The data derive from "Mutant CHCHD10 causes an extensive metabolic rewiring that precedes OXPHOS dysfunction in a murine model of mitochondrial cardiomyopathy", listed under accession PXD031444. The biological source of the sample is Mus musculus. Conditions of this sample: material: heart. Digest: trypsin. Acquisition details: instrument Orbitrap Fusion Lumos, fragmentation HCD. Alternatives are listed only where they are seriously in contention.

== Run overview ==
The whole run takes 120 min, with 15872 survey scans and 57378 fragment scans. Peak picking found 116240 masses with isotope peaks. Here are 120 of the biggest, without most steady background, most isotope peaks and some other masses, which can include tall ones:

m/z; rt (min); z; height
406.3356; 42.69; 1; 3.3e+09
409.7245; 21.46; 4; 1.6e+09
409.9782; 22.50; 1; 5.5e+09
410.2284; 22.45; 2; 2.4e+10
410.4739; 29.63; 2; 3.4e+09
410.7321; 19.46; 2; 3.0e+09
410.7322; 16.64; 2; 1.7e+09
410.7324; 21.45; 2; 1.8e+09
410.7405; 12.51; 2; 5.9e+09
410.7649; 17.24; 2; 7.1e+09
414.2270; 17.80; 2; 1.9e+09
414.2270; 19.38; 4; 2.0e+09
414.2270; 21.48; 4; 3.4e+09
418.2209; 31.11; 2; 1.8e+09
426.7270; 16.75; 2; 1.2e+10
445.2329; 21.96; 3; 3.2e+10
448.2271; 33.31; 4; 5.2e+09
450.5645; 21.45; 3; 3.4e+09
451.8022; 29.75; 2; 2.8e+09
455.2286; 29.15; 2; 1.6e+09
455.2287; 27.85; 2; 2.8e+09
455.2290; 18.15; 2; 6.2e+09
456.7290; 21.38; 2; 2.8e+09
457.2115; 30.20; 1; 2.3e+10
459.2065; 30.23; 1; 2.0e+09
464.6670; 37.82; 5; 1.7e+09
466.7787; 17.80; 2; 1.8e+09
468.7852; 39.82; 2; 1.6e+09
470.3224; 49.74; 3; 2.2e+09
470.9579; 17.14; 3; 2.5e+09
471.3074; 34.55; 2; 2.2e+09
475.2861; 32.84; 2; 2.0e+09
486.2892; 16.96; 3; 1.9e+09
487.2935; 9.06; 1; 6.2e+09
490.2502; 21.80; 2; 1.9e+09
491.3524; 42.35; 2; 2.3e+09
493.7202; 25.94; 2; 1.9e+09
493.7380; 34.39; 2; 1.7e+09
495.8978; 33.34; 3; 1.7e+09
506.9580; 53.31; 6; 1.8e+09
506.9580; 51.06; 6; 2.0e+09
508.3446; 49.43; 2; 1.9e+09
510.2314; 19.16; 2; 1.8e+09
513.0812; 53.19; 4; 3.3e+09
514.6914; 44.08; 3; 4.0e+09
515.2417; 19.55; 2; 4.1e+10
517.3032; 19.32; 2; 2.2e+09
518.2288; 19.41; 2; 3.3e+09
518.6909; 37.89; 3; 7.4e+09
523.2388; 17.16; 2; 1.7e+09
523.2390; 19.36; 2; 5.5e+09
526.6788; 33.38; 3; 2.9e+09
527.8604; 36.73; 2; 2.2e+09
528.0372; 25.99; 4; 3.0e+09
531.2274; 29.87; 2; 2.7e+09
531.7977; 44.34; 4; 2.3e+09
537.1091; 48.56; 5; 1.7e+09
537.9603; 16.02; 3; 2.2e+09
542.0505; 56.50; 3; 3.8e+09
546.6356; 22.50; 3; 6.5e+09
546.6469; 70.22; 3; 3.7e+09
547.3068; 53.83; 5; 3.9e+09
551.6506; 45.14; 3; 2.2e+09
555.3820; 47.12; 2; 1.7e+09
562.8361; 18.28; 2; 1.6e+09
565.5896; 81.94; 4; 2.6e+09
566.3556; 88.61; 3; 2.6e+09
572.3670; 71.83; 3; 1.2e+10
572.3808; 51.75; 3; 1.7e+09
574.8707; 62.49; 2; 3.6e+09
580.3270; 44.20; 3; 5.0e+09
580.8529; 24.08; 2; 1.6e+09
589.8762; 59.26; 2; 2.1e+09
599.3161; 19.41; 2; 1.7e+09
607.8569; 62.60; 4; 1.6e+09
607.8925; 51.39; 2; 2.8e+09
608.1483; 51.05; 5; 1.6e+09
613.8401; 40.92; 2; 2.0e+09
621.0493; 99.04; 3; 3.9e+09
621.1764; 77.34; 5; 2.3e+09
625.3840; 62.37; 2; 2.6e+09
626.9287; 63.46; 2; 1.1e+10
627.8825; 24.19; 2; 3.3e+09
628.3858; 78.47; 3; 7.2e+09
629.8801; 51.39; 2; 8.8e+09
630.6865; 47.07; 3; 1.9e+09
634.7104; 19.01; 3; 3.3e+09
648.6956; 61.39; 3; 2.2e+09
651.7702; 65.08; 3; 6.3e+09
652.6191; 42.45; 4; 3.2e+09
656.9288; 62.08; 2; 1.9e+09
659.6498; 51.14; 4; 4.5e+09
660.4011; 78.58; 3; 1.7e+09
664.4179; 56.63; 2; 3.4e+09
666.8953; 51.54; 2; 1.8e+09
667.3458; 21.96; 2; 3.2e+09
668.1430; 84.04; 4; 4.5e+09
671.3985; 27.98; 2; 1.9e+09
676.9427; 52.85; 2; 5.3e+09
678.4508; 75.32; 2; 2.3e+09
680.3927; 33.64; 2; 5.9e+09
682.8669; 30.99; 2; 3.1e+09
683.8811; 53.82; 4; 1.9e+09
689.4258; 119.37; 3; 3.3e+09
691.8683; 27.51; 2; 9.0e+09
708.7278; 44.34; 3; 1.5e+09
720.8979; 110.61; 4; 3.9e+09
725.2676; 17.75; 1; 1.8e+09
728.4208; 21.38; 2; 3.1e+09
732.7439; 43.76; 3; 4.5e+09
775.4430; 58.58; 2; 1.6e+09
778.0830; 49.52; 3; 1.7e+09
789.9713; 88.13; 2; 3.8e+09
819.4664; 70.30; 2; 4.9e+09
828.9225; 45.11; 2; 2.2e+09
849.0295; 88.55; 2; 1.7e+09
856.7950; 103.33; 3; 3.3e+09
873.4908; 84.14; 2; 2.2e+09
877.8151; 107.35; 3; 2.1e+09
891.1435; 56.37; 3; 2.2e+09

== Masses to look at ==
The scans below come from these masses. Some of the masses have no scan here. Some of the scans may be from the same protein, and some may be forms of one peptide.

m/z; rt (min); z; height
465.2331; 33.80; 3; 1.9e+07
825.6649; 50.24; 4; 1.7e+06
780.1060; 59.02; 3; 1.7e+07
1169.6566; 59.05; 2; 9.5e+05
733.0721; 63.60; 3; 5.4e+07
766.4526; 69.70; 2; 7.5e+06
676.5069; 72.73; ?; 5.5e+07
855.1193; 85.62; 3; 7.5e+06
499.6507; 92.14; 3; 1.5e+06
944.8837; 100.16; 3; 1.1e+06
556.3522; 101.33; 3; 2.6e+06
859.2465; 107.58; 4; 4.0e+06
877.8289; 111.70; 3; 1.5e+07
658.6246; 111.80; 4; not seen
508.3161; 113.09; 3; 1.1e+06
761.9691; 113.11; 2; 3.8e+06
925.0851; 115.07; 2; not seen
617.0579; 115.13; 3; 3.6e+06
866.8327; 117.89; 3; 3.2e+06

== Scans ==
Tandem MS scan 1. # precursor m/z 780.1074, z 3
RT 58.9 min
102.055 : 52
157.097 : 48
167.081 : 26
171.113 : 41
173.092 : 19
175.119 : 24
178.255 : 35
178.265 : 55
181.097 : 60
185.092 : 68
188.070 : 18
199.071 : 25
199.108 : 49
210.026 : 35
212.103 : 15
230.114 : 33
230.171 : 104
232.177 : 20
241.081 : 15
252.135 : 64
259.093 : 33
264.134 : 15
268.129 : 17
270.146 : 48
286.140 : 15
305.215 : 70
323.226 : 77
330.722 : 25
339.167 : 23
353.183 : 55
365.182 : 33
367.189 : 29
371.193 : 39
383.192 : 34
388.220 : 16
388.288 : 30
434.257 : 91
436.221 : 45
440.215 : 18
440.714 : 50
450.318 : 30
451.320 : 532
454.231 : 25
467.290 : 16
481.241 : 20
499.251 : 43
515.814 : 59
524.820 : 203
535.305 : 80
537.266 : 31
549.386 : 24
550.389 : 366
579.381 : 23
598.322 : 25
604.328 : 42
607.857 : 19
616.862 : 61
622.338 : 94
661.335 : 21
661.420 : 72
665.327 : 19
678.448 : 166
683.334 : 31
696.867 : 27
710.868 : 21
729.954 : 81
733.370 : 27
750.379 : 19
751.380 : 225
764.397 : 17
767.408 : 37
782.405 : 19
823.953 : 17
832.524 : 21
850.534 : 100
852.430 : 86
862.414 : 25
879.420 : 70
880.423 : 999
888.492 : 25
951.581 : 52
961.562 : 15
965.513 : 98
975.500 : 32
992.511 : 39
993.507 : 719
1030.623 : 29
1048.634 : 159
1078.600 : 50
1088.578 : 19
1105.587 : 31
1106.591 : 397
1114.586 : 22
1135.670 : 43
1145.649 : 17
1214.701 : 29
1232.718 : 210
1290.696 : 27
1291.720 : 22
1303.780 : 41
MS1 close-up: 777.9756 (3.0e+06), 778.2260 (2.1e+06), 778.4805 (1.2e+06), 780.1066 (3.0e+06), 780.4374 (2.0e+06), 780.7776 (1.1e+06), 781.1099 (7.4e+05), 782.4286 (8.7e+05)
Ion assignments: 451.320 y1 +K(tmtpro) | 550.389 y2 +V | 678.448 y3 +Q | 850.534 y5 +AT | 951.581 y6 +T | 1048.634 y7 +P | 524.820 y7(2+) | 1135.670 y8 +S | 1232.718 y9 +P | 616.862 y9(2+) | 729.954 y11(2+) +LL | 434.257 b1 +(tmtpro)-E | 535.305 b2 +T | 622.338 b3 +S | 751.380 b4 +E | 880.423 b5 +E | 993.507 b6 +L | 1106.591 b7 +L | 661.420 y3-NH3 | 832.524 y5-H2O | 467.290 y6-H2O(2+) | 1030.623 y7-H2O | 515.814 y7-H2O(2+) | 1214.701 y9-H2O | 607.857 y9-H2O(2+) | 604.328 b3-H2O | 733.370 b4-H2O | 862.414 b5-H2O | 975.500 b6-H2O | 1088.578 b7-H2O | 852.430 a5 | 965.513 a6 | 1078.600 a7 | 157.097 int(PS-CO) | 167.081 int(PS-H2O) | 171.113 int(PT-CO) | 173.092 int(TA) | 181.097 int(PT-H2O) | 185.092 int(PS) | 199.108 int(PT) | 212.103 int(TQ-H2O) | 230.114 int(TQ) | 241.081 int(EE-H2O) | 252.135 int(PTA-H2O) | 259.093 int(EE) | 268.129 int(SPT-H2O) | 270.146 int(PTA) | 286.140 int(SPT) | 371.193 int(PTAT) | 383.192 int(PSPT) | 454.231 int(PSPTA) | 499.251 int(PTATQ) | 598.322 int(PTATQV) | 102.055 imm(E) | 305.215 whole tag
Sequences that fit:
#1 (tmtpro)-ETSEELLPSPTATQVK(tmtpro) [99%]

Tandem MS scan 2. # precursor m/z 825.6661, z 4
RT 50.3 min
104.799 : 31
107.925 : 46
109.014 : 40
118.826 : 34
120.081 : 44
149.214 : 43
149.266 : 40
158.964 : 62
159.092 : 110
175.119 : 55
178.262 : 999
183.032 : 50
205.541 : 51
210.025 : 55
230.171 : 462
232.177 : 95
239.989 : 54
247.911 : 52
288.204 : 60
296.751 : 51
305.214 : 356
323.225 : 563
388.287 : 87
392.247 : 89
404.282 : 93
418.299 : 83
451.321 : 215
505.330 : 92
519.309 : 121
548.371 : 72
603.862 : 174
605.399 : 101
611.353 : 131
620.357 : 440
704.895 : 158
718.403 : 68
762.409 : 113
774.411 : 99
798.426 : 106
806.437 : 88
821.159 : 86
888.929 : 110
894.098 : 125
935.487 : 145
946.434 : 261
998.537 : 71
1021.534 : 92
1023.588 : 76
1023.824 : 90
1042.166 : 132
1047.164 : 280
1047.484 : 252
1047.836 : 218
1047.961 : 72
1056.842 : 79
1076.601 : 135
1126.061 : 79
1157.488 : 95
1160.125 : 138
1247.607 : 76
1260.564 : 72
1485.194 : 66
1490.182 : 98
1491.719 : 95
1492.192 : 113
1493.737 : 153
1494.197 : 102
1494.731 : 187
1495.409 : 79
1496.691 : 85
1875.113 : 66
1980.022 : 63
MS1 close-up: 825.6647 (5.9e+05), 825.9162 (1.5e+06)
Ion assignments: 451.321 y1 +K(tmtpro) | 611.353 y2 +C(cam) | 774.411 y3 +Y | 603.862 y4(2+) +K(tmtpro) | 704.895 y6(2+) +SD | 762.409 y7(2+) +D | 1126.061 y13(2+) | 894.098 y16(3+) +WEN | 392.247 b1 +(tmtpro)-S | 505.330 b2 +L | 620.357 b3 +D | 806.437 b4 +W | 935.487 b5 +E | 888.929 b12(2+) | 946.434 b13(2+) +D | 821.159 p-H2O(4+) | 159.092 imm(W) | 305.214 whole tag
Sequences that fit:
#1 (tmtpro)-SLDWENPTEREDDSDK(tmtpro)YC(cam)K(tmtpro) [99%]

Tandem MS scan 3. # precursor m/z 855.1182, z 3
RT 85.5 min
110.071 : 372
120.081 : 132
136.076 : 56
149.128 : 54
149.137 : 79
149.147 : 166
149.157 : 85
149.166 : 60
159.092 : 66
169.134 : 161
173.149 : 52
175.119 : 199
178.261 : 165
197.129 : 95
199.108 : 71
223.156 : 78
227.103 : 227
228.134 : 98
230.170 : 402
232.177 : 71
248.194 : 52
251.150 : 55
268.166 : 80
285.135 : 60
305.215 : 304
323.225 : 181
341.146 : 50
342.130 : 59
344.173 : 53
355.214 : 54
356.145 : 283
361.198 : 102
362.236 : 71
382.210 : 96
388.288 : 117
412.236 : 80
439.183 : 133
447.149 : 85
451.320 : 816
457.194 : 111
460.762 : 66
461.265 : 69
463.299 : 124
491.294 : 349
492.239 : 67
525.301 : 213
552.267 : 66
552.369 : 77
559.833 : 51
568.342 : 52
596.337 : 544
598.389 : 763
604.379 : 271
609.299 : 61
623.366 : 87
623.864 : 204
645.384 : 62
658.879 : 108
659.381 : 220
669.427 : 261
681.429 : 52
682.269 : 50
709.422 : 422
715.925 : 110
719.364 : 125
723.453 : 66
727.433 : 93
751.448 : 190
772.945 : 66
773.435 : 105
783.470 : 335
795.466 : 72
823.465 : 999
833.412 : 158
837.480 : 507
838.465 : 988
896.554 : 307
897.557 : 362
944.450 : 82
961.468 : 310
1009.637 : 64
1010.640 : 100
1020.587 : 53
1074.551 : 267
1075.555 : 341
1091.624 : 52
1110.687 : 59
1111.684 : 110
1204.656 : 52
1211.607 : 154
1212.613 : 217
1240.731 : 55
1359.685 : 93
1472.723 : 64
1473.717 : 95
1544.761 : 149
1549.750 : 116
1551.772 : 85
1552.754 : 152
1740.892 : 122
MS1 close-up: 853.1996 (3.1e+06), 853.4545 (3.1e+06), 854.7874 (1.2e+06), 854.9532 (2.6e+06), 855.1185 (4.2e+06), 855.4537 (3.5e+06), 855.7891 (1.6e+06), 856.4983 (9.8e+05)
Ion assignments: 175.119 y1 +R | 361.198 y2 +W | 492.239 y3 +M | 719.364 y6 +GAV | 833.412 y7 +N | 961.468 y8 +Q | 1074.551 y9 +L | 1211.607 y10 +H | 1472.723 y12 +NF | 362.236 b1 +(tmtpro)-G | 525.301 b2 +Y | 596.337 b3 +A | 709.422 b4 +L | 823.465 b5 +N | 1204.656 b9 | 344.173 y2-NH3 | 944.450 y8-NH3 | 568.342 a3 | 681.429 a4 | 795.466 a5 | 228.134 int(GAV) | 268.166 int(PVA) | 382.210 int(NPVA) | 110.071 imm(H) | 120.081 imm(F) | 136.076 imm(Y) | 159.092 imm(W) | 305.215 whole tag | 1075.555 y9+i | 1212.613 y10+i | 1473.717 y12+i
Sequences that fit:
#1 (tmtpro)-GYALNPVANFHLQNGAVMWR as its M+1 isotope [85%]

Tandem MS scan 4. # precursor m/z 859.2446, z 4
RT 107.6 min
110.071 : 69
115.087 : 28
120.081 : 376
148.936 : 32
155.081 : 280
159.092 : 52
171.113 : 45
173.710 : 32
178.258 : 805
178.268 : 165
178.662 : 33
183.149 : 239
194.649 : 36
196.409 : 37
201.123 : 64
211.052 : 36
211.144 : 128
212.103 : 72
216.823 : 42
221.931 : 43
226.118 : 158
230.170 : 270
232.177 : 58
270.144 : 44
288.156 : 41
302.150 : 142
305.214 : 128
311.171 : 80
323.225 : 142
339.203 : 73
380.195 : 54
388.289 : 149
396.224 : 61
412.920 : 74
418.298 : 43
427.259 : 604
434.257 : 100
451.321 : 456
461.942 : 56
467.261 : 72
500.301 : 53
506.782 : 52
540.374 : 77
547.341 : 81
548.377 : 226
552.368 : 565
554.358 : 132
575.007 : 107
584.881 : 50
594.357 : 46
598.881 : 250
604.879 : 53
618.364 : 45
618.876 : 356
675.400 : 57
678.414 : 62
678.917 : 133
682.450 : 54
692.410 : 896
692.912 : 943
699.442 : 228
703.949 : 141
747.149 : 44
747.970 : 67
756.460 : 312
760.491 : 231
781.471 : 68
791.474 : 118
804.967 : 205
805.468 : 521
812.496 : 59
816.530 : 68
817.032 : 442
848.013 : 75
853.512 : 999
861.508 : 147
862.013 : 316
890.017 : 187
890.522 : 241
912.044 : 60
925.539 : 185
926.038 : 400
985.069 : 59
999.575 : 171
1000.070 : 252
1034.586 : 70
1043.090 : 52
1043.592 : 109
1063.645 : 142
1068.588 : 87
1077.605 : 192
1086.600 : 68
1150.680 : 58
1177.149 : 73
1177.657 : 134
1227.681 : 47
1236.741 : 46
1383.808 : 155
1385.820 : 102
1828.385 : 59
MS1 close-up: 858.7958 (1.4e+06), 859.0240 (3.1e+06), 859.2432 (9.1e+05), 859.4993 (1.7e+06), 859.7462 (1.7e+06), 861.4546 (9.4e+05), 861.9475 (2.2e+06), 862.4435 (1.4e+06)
Ion assignments: 451.321 y1 +K(tmtpro) | 552.368 y2 +T | 699.442 y3 +F | 756.460 y4 +G | 853.512 y5 +P | 427.259 y5(2+) | 1063.645 y7 +PI | 1150.680 y8 +S | 434.257 b1 +(tmtpro)-E | 547.341 b2 +L | 675.400 b3 +Q | 554.358 b4(2+) +K(tmtpro) | 1236.741 b5 +E | 618.876 b5(2+) | 1383.808 b6 +F | 692.410 b6(2+) | 804.967 b8(2+) +PQ | 861.508 b9(2+) +L | 890.017 b10(2+) +G | 925.539 b11(2+) +A | 1177.149 b16-H2O(2+) | 1177.657 b16-NH3(2+) | 155.081 int(PG) | 171.113 int(LG) | 183.149 int(PI-CO) | 201.123 int(SL) | 211.144 int(PI) | 226.118 int(PQ) | 270.144 int(SSL-H2O) | 288.156 int(SSL) | 302.150 int(PGF) | 339.203 int(PQL) | 396.224 int(PQLG) | 467.261 int(PQLGA) | 120.081 imm(F) | 305.214 whole tag | 692.912 b6(2+)+i | 890.522 b10(2+)+i | 926.038 b11(2+)+i
Sequences that fit:
#1 (tmtpro)-ELQK(tmtpro)EFPQLGAFSSLSPIPGFTK(tmtpro) [99%]

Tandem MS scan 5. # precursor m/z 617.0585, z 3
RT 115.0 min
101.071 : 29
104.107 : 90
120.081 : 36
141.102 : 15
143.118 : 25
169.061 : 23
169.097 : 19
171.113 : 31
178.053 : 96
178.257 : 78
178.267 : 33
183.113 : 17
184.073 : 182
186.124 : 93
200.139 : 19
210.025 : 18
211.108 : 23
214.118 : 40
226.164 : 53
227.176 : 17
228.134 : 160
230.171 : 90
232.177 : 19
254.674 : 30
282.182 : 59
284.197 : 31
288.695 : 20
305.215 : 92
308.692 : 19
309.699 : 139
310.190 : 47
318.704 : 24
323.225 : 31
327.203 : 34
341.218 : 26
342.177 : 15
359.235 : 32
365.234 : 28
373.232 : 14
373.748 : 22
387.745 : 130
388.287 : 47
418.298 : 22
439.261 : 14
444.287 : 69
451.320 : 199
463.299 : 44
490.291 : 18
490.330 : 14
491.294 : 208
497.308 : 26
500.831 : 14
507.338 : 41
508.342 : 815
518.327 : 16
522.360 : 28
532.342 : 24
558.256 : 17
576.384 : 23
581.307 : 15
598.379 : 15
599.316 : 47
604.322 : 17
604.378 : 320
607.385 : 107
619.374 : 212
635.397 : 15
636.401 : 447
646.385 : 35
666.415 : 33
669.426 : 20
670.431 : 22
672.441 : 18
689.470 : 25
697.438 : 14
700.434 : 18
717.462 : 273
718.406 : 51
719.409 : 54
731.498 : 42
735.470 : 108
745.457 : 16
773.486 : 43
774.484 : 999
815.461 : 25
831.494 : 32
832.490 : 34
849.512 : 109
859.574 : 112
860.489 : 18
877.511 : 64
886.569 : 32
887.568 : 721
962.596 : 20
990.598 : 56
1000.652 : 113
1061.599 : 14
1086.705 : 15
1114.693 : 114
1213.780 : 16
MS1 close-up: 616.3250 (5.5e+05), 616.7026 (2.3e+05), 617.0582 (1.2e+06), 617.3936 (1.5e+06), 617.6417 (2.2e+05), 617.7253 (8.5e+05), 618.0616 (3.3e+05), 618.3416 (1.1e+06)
Ion assignments: 451.320 y1 +K(tmtpro) | 226.164 y1(2+) | 508.342 y2 +G | 254.674 y2(2+) | 636.401 y3 +Q | 318.704 y3(2+) | 735.470 y4 +V | 849.512 y5 +N | 962.596 y6 +L | 491.294 b1 +(tmtpro)-W | 604.378 b2 +L | 717.462 b3 +L | 774.484 b4 +G | 887.568 b5 +L | 1000.652 b6 +L | 1114.693 b7 +N | 490.330 y2-H2O | 619.374 y3-NH3 | 310.190 y3-NH3(2+) | 832.490 y5-NH3 | 463.299 a1 | 576.384 a2 | 689.470 a3 | 859.574 a5 | 1086.705 a7 | 143.118 int(LG-CO) | 171.113 int(LG) | 186.124 int(NV-CO) | 200.139 int(LN-CO) | 214.118 int(NV) | 227.176 int(LL) | 228.134 int(LN) | 284.197 int(LLG) | 327.203 int(LNV) | 341.218 int(LLN) | 342.177 int(NVQ) | 101.071 imm(Q) | 305.215 whole tag
Sequences that fit:
#1 (tmtpro)-WLLGLLNVQGK(tmtpro) [99%]

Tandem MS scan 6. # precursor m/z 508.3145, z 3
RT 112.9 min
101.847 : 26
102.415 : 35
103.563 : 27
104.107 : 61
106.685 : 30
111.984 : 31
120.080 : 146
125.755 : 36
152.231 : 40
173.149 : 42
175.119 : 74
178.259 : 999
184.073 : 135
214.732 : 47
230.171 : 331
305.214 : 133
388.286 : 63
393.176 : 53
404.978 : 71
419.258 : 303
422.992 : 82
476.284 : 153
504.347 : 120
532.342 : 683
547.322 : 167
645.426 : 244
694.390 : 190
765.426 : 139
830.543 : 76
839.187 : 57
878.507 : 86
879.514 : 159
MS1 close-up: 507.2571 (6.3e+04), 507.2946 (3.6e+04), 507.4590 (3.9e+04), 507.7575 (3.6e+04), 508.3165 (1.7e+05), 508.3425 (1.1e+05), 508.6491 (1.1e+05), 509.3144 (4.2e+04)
Ion assignments: 175.119 y1 +R | 476.284 y4 +STL | 547.322 y5 +A | 694.390 y6 +F | 765.426 y7 +A | 878.507 y8 +L | 419.258 b1 +(tmtpro)-N | 532.342 b2 +I | 645.426 b3 +I | 504.347 a2 | 120.080 imm(F) | 305.214 whole tag
Sequences that fit:
#1 (tmtpro)-NIILAFASTLR [99%]

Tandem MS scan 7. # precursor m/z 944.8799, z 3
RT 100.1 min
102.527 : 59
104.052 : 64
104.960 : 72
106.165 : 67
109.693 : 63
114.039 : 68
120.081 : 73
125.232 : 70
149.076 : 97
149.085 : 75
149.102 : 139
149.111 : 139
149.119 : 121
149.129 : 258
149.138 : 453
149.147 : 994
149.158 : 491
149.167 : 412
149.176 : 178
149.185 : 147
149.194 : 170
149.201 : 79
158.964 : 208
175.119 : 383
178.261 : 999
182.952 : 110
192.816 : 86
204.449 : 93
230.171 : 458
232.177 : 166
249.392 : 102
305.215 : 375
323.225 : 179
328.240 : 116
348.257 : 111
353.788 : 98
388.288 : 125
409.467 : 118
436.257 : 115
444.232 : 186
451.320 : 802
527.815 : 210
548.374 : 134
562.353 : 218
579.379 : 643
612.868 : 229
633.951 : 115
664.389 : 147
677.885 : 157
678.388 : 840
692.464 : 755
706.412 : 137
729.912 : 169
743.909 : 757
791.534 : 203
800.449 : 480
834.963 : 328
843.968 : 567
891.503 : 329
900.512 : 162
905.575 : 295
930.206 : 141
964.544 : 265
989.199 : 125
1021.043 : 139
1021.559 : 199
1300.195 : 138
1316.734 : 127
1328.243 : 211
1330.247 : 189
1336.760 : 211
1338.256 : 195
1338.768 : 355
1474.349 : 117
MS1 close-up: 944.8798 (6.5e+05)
Ion assignments: 451.320 y1 +K(tmtpro) | 579.379 y2 +Q | 692.464 y3 +I | 791.534 y4 +V | 905.575 y5 +N | 436.257 b1 +(tmtpro)-M | 527.815 b4(2+) +K(tmtpro)GE | 612.868 b6(2+) +LG | 678.388 b7(2+) +M | 743.909 b8(2+) +M | 800.449 b9(2+) +L | 843.968 b10(2+) +S | 900.512 b11(2+) +L | 964.544 b12(2+) +Q | 1021.559 b13(2+) +N | 562.353 y2-NH3 | 834.963 b10-H2O(2+) | 891.503 b11-H2O(2+) | 104.052 imm(M) | 305.215 whole tag
Sequences that fit:
#1 (tmtpro)-MK(tmtpro)GELGMMLSLQNVIQK(tmtpro) [90%]

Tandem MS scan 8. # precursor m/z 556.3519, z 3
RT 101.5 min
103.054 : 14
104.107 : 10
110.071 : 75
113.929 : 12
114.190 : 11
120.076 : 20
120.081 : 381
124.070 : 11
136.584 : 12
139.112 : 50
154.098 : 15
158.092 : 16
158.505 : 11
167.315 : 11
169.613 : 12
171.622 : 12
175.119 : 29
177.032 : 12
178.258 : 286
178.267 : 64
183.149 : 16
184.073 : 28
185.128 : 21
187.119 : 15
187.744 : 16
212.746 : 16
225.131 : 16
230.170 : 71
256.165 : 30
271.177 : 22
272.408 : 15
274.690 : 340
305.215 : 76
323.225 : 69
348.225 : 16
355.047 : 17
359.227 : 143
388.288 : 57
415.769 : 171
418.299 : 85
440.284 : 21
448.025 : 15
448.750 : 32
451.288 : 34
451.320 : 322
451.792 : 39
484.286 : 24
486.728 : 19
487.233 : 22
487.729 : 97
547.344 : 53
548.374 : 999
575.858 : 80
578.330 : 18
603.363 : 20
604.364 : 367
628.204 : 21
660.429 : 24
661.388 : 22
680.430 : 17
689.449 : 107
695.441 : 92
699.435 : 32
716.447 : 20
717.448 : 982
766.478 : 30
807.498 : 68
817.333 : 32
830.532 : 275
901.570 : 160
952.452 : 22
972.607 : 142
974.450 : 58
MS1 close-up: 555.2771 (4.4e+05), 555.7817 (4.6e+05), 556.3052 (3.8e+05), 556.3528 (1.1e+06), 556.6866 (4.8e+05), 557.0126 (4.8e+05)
Ion assignments: 451.320 y1 +K(tmtpro) | 548.374 y2 +P | 274.690 y2(2+) | 695.441 y3 +F | 348.225 y3(2+) | 766.478 y4 +A | 418.299 b1 +(tmtpro)-I | 547.344 b2 +E | 604.364 b3 +G | 717.448 b4 +L | 830.532 b5 +L | 901.570 b6 +A | 972.607 b7 +A | 699.435 b4-H2O | 689.449 a4 | 185.128 int(LA) | 256.165 int(LAA) | 120.081 imm(F) | 305.215 whole tag
Sequences that fit:
#1 (tmtpro)-IEGLLAAFPK(tmtpro) [99%]

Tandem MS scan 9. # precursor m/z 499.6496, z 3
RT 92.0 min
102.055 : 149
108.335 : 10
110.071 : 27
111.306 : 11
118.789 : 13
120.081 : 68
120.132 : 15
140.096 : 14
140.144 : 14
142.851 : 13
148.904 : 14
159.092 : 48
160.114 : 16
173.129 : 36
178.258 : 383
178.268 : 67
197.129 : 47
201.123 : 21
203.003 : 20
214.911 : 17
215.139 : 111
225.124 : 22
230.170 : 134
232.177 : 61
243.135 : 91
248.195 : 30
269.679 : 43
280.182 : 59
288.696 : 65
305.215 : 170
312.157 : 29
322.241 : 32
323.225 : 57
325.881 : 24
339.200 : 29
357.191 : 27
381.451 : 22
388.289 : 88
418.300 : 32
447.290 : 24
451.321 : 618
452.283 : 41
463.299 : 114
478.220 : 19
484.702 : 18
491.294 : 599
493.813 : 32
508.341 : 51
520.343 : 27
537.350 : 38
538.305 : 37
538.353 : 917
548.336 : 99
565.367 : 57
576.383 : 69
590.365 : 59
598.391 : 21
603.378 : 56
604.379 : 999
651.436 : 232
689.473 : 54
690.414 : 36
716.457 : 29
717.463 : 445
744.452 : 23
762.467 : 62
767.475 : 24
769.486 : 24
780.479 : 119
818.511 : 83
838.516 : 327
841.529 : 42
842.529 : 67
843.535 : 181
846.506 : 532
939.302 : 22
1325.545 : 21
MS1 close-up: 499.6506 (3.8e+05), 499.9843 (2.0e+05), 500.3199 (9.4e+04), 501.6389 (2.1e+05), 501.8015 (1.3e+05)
Ion assignments: 451.321 y1 +K(tmtpro) | 538.353 y2 +S | 269.679 y2(2+) | 651.436 y3 +L | 780.479 y4 +E | 447.290 y5(2+) +L | 491.294 b1 +(tmtpro)-W | 604.379 b2 +L | 717.463 b3 +L | 846.506 b4 +E | 520.343 y2-H2O | 762.467 y4-H2O | 463.299 a1 | 576.383 a2 | 689.473 a3 | 818.511 a4 | 173.129 int(LS-CO) | 201.123 int(LS) | 215.139 int(LE-CO) | 225.124 int(LE-H2O) | 243.135 int(LE) | 102.055 imm(E) | 159.092 imm(W) | 305.215 whole tag
Sequences that fit:
#1 (tmtpro)-WLLELSK(tmtpro) [99%]

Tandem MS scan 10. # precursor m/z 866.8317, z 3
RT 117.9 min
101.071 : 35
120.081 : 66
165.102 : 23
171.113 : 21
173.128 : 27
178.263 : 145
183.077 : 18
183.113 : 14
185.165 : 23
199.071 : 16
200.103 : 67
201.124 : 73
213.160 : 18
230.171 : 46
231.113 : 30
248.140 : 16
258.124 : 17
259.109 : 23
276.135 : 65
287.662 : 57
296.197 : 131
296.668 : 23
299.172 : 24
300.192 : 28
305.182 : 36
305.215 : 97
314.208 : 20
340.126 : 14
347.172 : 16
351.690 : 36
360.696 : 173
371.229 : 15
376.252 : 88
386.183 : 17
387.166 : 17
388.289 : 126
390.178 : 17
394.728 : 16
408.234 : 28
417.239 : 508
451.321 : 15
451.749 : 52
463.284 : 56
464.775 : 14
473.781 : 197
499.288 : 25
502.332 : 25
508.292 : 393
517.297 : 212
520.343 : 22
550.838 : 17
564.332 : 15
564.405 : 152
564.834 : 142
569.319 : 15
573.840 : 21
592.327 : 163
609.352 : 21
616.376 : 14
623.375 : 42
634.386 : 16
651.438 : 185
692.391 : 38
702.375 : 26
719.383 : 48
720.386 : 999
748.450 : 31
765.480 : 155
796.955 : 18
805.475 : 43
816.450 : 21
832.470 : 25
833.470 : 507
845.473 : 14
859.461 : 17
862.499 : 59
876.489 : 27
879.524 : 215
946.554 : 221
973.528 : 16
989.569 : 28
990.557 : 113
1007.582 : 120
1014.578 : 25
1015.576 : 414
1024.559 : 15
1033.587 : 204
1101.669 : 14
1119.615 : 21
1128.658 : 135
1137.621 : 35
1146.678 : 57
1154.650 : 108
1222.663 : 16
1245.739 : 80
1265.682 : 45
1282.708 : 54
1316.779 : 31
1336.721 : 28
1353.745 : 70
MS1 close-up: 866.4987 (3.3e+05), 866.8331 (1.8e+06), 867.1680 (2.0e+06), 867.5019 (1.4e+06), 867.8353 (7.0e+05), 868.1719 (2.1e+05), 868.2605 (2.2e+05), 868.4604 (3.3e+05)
Ion assignments: 564.405 y2 +K(tmtpro)L | 651.438 y3 +S | 765.480 y4 +N | 879.524 y5 +N | 1007.582 y6 +Q | 1154.650 y7 +F | 1282.708 y8 +Q | 1353.745 y9 +A | 376.252 b1 +(tmtpro)-A | 463.284 b2 +S | 592.327 b3 +E | 720.386 b4 +Q | 833.470 b5 +I | 946.554 b6 +L | 1033.587 b7 +S | 1146.678 b8 +L | 1245.739 b9 +V | 1316.779 b10 +A | 748.450 y4-NH3 | 862.499 y5-NH3 | 989.569 y6-H2O | 990.557 y6-NH3 | 1137.621 y7-NH3 | 569.319 y7-NH3(2+) | 1265.682 y8-NH3 | 1336.721 y9-NH3 | 702.375 b4-H2O | 816.450 b5-NH3 | 1015.576 b7-H2O | 1128.658 b8-H2O | 564.332 a3 | 692.391 a4 | 805.475 a5 | 171.113 int(VA) | 173.128 int(LS-CO) | 183.113 int(LS-H2O) | 185.165 int(LV-CO) | 200.103 int(AQ) | 201.124 int(LS) | 213.160 int(LV) | 248.140 int(QF-CO) | 276.135 int(QF) | 296.197 int(ILS-H2O) | 299.172 int(VAQ) | 300.192 int(SLV) | 314.208 int(ILS) | 347.172 int(AQF) | 371.229 int(SLVA) | 390.178 int(FQN) | 502.332 int(SK(tmtpro)-H2O) | 520.343 int(SK(tmtpro)) | 616.376 int(NSK(tmtpro)-H2O) | 634.386 int(NSK(tmtpro)) | 101.071 imm(Q) | 120.081 imm(F) | 305.215 whole tag
Sequences that fit:
#1 (tmtpro)-ASEQILSLVAQFQNNSK(tmtpro)L [99%]

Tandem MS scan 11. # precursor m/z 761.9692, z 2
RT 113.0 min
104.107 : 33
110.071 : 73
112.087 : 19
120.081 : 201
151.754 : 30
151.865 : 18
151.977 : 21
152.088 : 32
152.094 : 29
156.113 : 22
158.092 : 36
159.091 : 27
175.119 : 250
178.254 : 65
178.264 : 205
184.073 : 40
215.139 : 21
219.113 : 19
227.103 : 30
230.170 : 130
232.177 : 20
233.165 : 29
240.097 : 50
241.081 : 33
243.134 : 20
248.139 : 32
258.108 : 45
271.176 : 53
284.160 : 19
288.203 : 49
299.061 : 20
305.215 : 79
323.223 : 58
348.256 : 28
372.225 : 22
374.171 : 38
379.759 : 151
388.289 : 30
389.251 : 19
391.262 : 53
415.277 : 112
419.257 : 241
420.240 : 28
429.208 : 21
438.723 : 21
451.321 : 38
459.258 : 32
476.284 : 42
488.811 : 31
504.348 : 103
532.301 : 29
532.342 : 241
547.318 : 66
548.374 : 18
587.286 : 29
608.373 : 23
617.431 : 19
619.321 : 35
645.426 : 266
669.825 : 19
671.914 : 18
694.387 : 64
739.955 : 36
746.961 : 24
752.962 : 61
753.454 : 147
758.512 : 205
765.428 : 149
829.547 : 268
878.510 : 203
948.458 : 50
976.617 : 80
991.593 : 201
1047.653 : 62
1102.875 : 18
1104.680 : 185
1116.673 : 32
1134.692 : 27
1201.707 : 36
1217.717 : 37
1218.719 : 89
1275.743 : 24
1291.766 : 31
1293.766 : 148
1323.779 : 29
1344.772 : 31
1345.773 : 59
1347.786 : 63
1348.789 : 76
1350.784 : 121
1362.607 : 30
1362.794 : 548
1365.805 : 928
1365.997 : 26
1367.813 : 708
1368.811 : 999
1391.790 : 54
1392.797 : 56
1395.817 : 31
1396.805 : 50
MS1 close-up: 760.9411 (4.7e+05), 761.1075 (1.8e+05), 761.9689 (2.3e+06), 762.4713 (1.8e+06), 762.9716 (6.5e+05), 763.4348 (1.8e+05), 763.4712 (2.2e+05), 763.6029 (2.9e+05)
The same neutral mass as scan 6, at another charge and at about the same time. Shared peaks include scan 6's b2, b3, y1, y4, y5, y6, y7 and y8.
Ion assignments: 175.119 y1 +R | 288.203 y2 +L | 389.251 y3 +T | 476.284 y4 +S | 547.318 y5 +A | 694.387 y6 +F | 765.428 y7 +A | 878.510 y8 +L | 991.593 y9 +I | 1104.680 y10 +I | 419.257 b1 +(tmtpro)-N | 532.342 b2 +I | 645.426 b3 +I | 758.512 b4 +L | 829.547 b5 +A | 976.617 b6 +F | 1047.653 b7 +A | 1134.692 b8 +S | 158.092 y1-NH3 | 271.176 y2-NH3 | 372.225 y3-NH3 | 459.258 y4-NH3 | 1116.673 b8-H2O | 1217.717 b9-H2O | 391.262 a1 | 504.348 a2 | 617.431 a3 | 752.962 p-H2O(2+) | 753.454 p-NH3(2+) | 112.087 imm(R-NH3) | 120.081 imm(F) | 305.215 whole tag
Sequences that fit:
#1 (tmtpro)-NIILAFASTLR [99%]

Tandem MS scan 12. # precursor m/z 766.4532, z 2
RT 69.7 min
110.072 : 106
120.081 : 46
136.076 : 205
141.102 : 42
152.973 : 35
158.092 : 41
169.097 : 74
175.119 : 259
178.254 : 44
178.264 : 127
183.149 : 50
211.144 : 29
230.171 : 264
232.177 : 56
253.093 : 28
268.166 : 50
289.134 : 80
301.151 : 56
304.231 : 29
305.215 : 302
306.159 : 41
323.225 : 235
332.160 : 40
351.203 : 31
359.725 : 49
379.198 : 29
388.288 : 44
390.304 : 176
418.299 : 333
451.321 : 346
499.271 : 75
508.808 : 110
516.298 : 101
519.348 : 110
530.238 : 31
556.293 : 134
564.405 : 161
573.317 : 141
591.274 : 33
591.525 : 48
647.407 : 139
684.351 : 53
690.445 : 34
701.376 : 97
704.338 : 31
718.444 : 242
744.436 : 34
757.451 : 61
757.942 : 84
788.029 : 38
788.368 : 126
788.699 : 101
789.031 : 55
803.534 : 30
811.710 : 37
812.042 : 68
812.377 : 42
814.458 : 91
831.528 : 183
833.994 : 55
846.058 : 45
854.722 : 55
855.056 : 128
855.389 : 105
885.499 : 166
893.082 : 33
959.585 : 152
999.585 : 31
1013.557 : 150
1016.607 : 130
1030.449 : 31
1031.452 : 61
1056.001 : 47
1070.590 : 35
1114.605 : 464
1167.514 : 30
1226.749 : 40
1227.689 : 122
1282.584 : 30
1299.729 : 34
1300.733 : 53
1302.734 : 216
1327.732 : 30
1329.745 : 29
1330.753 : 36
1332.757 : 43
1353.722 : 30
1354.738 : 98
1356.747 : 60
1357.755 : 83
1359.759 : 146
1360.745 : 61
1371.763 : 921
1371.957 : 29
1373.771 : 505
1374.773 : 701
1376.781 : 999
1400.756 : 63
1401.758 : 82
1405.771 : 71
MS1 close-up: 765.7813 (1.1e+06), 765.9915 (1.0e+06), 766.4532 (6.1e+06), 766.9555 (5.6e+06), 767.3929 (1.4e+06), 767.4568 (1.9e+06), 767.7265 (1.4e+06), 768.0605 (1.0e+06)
Ion assignments: 175.119 y1 +R | 306.159 y2 +M | 516.298 y4 +PL | 573.317 y5 +G | 701.376 y6 +Q | 814.458 y7 +L | 885.499 y8 +A | 1013.557 y9 +Q | 1114.605 y10 +T | 418.299 b1 +(tmtpro)-L | 519.348 b2 +T | 647.407 b3 +Q | 718.444 b4 +A | 831.528 b5 +L | 959.585 b6 +Q | 1016.607 b7 +G | 1226.749 b9 +PL | 158.092 y1-NH3 | 289.134 y2-NH3 | 499.271 y4-NH3 | 556.293 y5-NH3 | 684.351 y6-NH3 | 999.585 b7-NH3 | 390.304 a1 | 690.445 a4 | 803.534 a5 | 757.451 p-H2O(2+) | 757.942 p-NH3(2+) | 268.166 int(GPL) | 301.151 int(TQA) | 305.215 whole tag
Sequences that fit:
#1 (tmtpro)-LTQALQGPLMR [99%]

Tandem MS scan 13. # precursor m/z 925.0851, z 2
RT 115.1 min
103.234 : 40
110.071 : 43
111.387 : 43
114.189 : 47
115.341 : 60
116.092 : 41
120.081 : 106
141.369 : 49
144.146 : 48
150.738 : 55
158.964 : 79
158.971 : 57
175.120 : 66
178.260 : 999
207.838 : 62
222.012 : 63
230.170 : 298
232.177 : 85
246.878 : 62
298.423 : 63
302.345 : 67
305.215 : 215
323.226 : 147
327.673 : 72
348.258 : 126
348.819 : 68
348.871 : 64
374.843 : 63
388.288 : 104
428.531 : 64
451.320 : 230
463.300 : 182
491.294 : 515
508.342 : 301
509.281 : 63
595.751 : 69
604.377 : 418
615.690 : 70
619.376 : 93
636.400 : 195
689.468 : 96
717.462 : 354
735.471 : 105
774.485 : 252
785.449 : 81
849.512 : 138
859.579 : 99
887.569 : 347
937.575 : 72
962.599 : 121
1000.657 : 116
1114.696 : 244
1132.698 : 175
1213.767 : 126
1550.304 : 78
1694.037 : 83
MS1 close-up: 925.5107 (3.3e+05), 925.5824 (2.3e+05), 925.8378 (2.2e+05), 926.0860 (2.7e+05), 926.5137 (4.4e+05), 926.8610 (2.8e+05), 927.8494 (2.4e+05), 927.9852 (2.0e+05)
The same neutral mass as scan 5, in a different charge state and at about the same time. The peaks in common include scan 5's b6, b7, y1, y2, y3, y4, y5 and y6.
Ion assignments: 451.320 y1 +K(tmtpro) | 508.342 y2 +G | 636.400 y3 +Q | 735.471 y4 +V | 849.512 y5 +N | 962.599 y6 +L | 1132.698 y8 +GL | 491.294 b1 +(tmtpro)-W | 604.377 b2 +L | 717.462 b3 +L | 774.485 b4 +G | 887.569 b5 +L | 1000.657 b6 +L | 1114.696 b7 +N | 1213.767 b8 +V | 619.376 y3-NH3 | 463.300 a1 | 689.468 a3 | 859.579 a5 | 305.215 whole tag
Sequences that fit:
#1 (tmtpro)-WLLGLLNVQGK(tmtpro) [99%]

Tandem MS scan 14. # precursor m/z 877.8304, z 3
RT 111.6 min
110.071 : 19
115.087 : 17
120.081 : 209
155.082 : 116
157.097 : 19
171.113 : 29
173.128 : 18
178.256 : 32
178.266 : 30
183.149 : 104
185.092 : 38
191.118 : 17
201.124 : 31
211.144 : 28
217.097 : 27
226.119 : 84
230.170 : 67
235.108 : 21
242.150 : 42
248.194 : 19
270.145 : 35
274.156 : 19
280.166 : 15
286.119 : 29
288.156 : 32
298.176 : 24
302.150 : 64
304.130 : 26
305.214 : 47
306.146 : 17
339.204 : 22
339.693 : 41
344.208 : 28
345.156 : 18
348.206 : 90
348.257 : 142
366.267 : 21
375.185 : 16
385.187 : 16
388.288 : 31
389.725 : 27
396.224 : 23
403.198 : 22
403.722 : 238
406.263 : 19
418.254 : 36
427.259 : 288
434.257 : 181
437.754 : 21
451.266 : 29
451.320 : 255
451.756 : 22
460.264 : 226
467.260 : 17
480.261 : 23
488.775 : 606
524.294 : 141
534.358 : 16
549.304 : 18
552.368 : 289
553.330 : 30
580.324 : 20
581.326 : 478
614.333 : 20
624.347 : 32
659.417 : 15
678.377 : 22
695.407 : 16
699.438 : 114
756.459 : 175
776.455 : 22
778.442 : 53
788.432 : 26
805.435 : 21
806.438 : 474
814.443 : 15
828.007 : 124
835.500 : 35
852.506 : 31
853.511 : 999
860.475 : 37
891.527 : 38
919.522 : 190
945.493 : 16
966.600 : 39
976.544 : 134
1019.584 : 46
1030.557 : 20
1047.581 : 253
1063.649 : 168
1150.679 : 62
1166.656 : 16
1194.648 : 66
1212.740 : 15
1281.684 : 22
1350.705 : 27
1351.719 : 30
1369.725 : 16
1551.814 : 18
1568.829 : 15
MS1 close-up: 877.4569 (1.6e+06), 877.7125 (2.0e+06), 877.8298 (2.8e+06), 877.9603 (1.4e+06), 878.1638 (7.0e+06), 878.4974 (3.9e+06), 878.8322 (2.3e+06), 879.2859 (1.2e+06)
Against scan 4, the neutral mass is about 802.48 Da lighter. Recurring here: scan 4's y1, y2, y3, y4, y5, y5(2+), y7 and y8. Moved by the same mass: scan 4's b6 to 581.326 (b2 here).
Ion assignments: 451.320 y1 +K(tmtpro) | 552.368 y2 +T | 699.438 y3 +F | 756.459 y4 +G | 853.511 y5 +P | 427.259 y5(2+) | 966.600 y6 +I | 1063.649 y7 +P | 1150.679 y8 +S | 434.257 b1 +(tmtpro)-E | 581.326 b2 +F | 678.377 b3 +P | 806.438 b4 +Q | 919.522 b5 +L | 976.544 b6 +G | 1047.581 b7 +A | 1194.648 b8 +F | 1281.684 b9 +S | 1568.829 b12 +SLS | 534.358 y2-H2O | 835.500 y5-H2O | 418.254 y5-H2O(2+) | 788.432 b4-H2O | 1030.557 b7-NH3 | 1350.705 b10-H2O | 1551.814 b12-NH3 | 406.263 a1 | 553.330 a2 | 778.442 a4 | 891.527 a5 | 1019.584 a7 | 1166.656 a8 | 155.082 int(PG) | 157.097 int(SP-CO) | 171.113 int(LG) | 173.128 int(SL-CO) | 183.149 int(PI-CO) | 185.092 int(SP) | 201.124 int(SL) | 211.144 int(PI) | 217.097 int(FS-H2O) | 226.119 int(PQ) | 235.108 int(FS) | 242.150 int(QL) | 270.145 int(SSL-H2O) | 280.166 int(LSP-H2O) | 288.156 int(SSL) | 298.176 int(LSP) | 302.150 int(PGF) | 306.146 int(AFS) | 339.204 int(PQL) | 375.185 int(SSLS) | 396.224 int(PQLG) | 403.198 int(PGFT) | 467.260 int(PQLGA) | 614.333 int(PQLGAF) | 120.081 imm(F) | 305.214 whole tag | 1351.719 b10-H2O+i
Sequences that fit:
#1 (tmtpro)-EFPQLGAFSSLSPIPGFTK(tmtpro) [99%]

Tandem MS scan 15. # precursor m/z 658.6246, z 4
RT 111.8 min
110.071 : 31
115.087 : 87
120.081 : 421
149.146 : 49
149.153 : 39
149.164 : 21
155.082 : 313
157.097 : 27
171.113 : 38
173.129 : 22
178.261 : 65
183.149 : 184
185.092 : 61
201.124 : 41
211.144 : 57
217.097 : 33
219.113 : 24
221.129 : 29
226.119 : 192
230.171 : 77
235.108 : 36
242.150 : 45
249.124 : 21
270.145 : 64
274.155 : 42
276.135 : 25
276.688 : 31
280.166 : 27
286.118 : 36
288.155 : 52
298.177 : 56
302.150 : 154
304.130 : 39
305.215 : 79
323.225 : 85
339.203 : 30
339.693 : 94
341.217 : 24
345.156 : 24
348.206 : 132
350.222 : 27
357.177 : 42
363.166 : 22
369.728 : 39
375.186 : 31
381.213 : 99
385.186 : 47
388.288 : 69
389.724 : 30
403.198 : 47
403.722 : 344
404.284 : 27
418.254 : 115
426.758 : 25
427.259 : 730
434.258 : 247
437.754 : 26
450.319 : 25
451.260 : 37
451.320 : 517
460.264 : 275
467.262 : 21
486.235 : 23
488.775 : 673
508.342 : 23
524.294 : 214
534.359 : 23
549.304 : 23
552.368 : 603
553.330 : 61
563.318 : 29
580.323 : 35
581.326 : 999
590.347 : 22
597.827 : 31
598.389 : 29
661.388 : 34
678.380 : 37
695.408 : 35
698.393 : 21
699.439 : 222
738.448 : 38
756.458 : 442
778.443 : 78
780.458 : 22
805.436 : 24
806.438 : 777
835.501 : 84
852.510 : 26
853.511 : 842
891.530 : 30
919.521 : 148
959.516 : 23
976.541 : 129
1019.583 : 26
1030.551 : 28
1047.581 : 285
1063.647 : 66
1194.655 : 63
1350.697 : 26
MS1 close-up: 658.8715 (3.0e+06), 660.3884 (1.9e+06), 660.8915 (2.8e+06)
Same neutral mass as scan 14, at another charge and at about the same time. Shared peaks include that scan's b8, y1, y2, y3, y4, y5, y5(2+) and y7.
Ion assignments: 451.320 y1 +K(tmtpro) | 552.368 y2 +T | 276.688 y2(2+) | 699.439 y3 +F | 350.222 y3(2+) | 756.458 y4 +G | 853.511 y5 +P | 427.259 y5(2+) | 1063.647 y7 +PI | 434.258 b1 +(tmtpro)-E | 581.326 b2 +F | 678.380 b3 +P | 806.438 b4 +Q | 919.521 b5 +L | 976.541 b6 +G | 1047.581 b7 +A | 1194.655 b8 +F | 534.359 y2-H2O | 341.217 y3-H2O(2+) | 738.448 y4-H2O | 369.728 y4-H2O(2+) | 835.501 y5-H2O | 418.254 y5-H2O(2+) | 563.318 b2-H2O | 959.516 b6-NH3 | 1030.551 b7-NH3 | 1350.697 b10-H2O | 553.330 a2 | 778.443 a4 | 891.530 a5 | 1019.583 a7 | 155.082 int(PG) | 157.097 int(SP-CO) | 171.113 int(LG) | 173.129 int(SL-CO) | 183.149 int(PI-CO) | 185.092 int(SP) | 201.124 int(SL) | 211.144 int(PI) | 217.097 int(FS-H2O) | 219.113 int(AF) | 221.129 int(FT-CO) | 226.119 int(PQ) | 235.108 int(FS) | 242.150 int(QL) | 249.124 int(FT) | 270.145 int(SSL-H2O) | 276.135 int(GAF) | 280.166 int(LSP-H2O) | 288.155 int(SSL) | 298.177 int(LSP) | 302.150 int(PGF) | 339.203 int(PQL) | 363.166 int(GAFS) | 375.186 int(SSLS) | 403.198 int(PGFT) | 467.262 int(PQLGA) | 120.081 imm(F) | 305.215 whole tag
Sequences that fit:
#1 (tmtpro)-EFPQLGAFSSLSPIPGFTK(tmtpro) [99%]

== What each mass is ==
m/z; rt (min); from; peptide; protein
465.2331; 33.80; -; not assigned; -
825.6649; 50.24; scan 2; (tmtpro)-SLDWENPTEREDDSDK(tmtpro)YC(cam)K(tmtpro); Agl
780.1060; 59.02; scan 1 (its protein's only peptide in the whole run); (tmtpro)-ETSEELLPSPTATQVK(tmtpro); Ndufaf2 (rests on one peptide)
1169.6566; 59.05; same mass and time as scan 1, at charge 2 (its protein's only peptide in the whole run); (tmtpro)-ETSEELLPSPTATQVK(tmtpro); Ndufaf2 (rests on one peptide)
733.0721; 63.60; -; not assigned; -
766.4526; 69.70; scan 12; (tmtpro)-LTQALQGPLMR; Mlycd
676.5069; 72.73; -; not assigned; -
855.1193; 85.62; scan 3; (tmtpro)-GYALNPVANFHLQNGAVMWR as its M+1 isotope; Mlycd
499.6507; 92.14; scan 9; (tmtpro)-WLLELSK(tmtpro); Agl
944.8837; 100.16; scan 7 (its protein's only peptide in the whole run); (tmtpro)-MK(tmtpro)GELGMMLSLQNVIQK(tmtpro); Armc1 (rests on one peptide)
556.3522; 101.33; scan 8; (tmtpro)-IEGLLAAFPK(tmtpro); Arcn1
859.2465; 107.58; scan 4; (tmtpro)-ELQK(tmtpro)EFPQLGAFSSLSPIPGFTK(tmtpro); Mlycd
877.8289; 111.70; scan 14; (tmtpro)-EFPQLGAFSSLSPIPGFTK(tmtpro); Mlycd
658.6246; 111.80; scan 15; (tmtpro)-EFPQLGAFSSLSPIPGFTK(tmtpro); Mlycd
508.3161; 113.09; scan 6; (tmtpro)-NIILAFASTLR; Agl
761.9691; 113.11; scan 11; (tmtpro)-NIILAFASTLR; Agl
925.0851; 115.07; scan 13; (tmtpro)-WLLGLLNVQGK(tmtpro); Mlycd
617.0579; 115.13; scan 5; (tmtpro)-WLLGLLNVQGK(tmtpro); Mlycd
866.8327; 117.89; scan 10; (tmtpro)-ASEQILSLVAQFQNNSK(tmtpro)L; Mlycd

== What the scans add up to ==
- Scans 2, 6, 9 and 11: 3 peptides of Glycogen debranching enzyme (Agl, F8VPN4). These scans cover residues 64-82, 1122-1132 and 1296-1302 of its 1532 residues.
- Scans 3, 4, 5, 10, 12, 13, 14 and 15: 6 peptides of Malonyl-CoA decarboxylase, mitochondrial (Mlycd, Q99J39). These scans cover residues 313-346, 389-399, 412-431 and 475-492 of its 492 residues.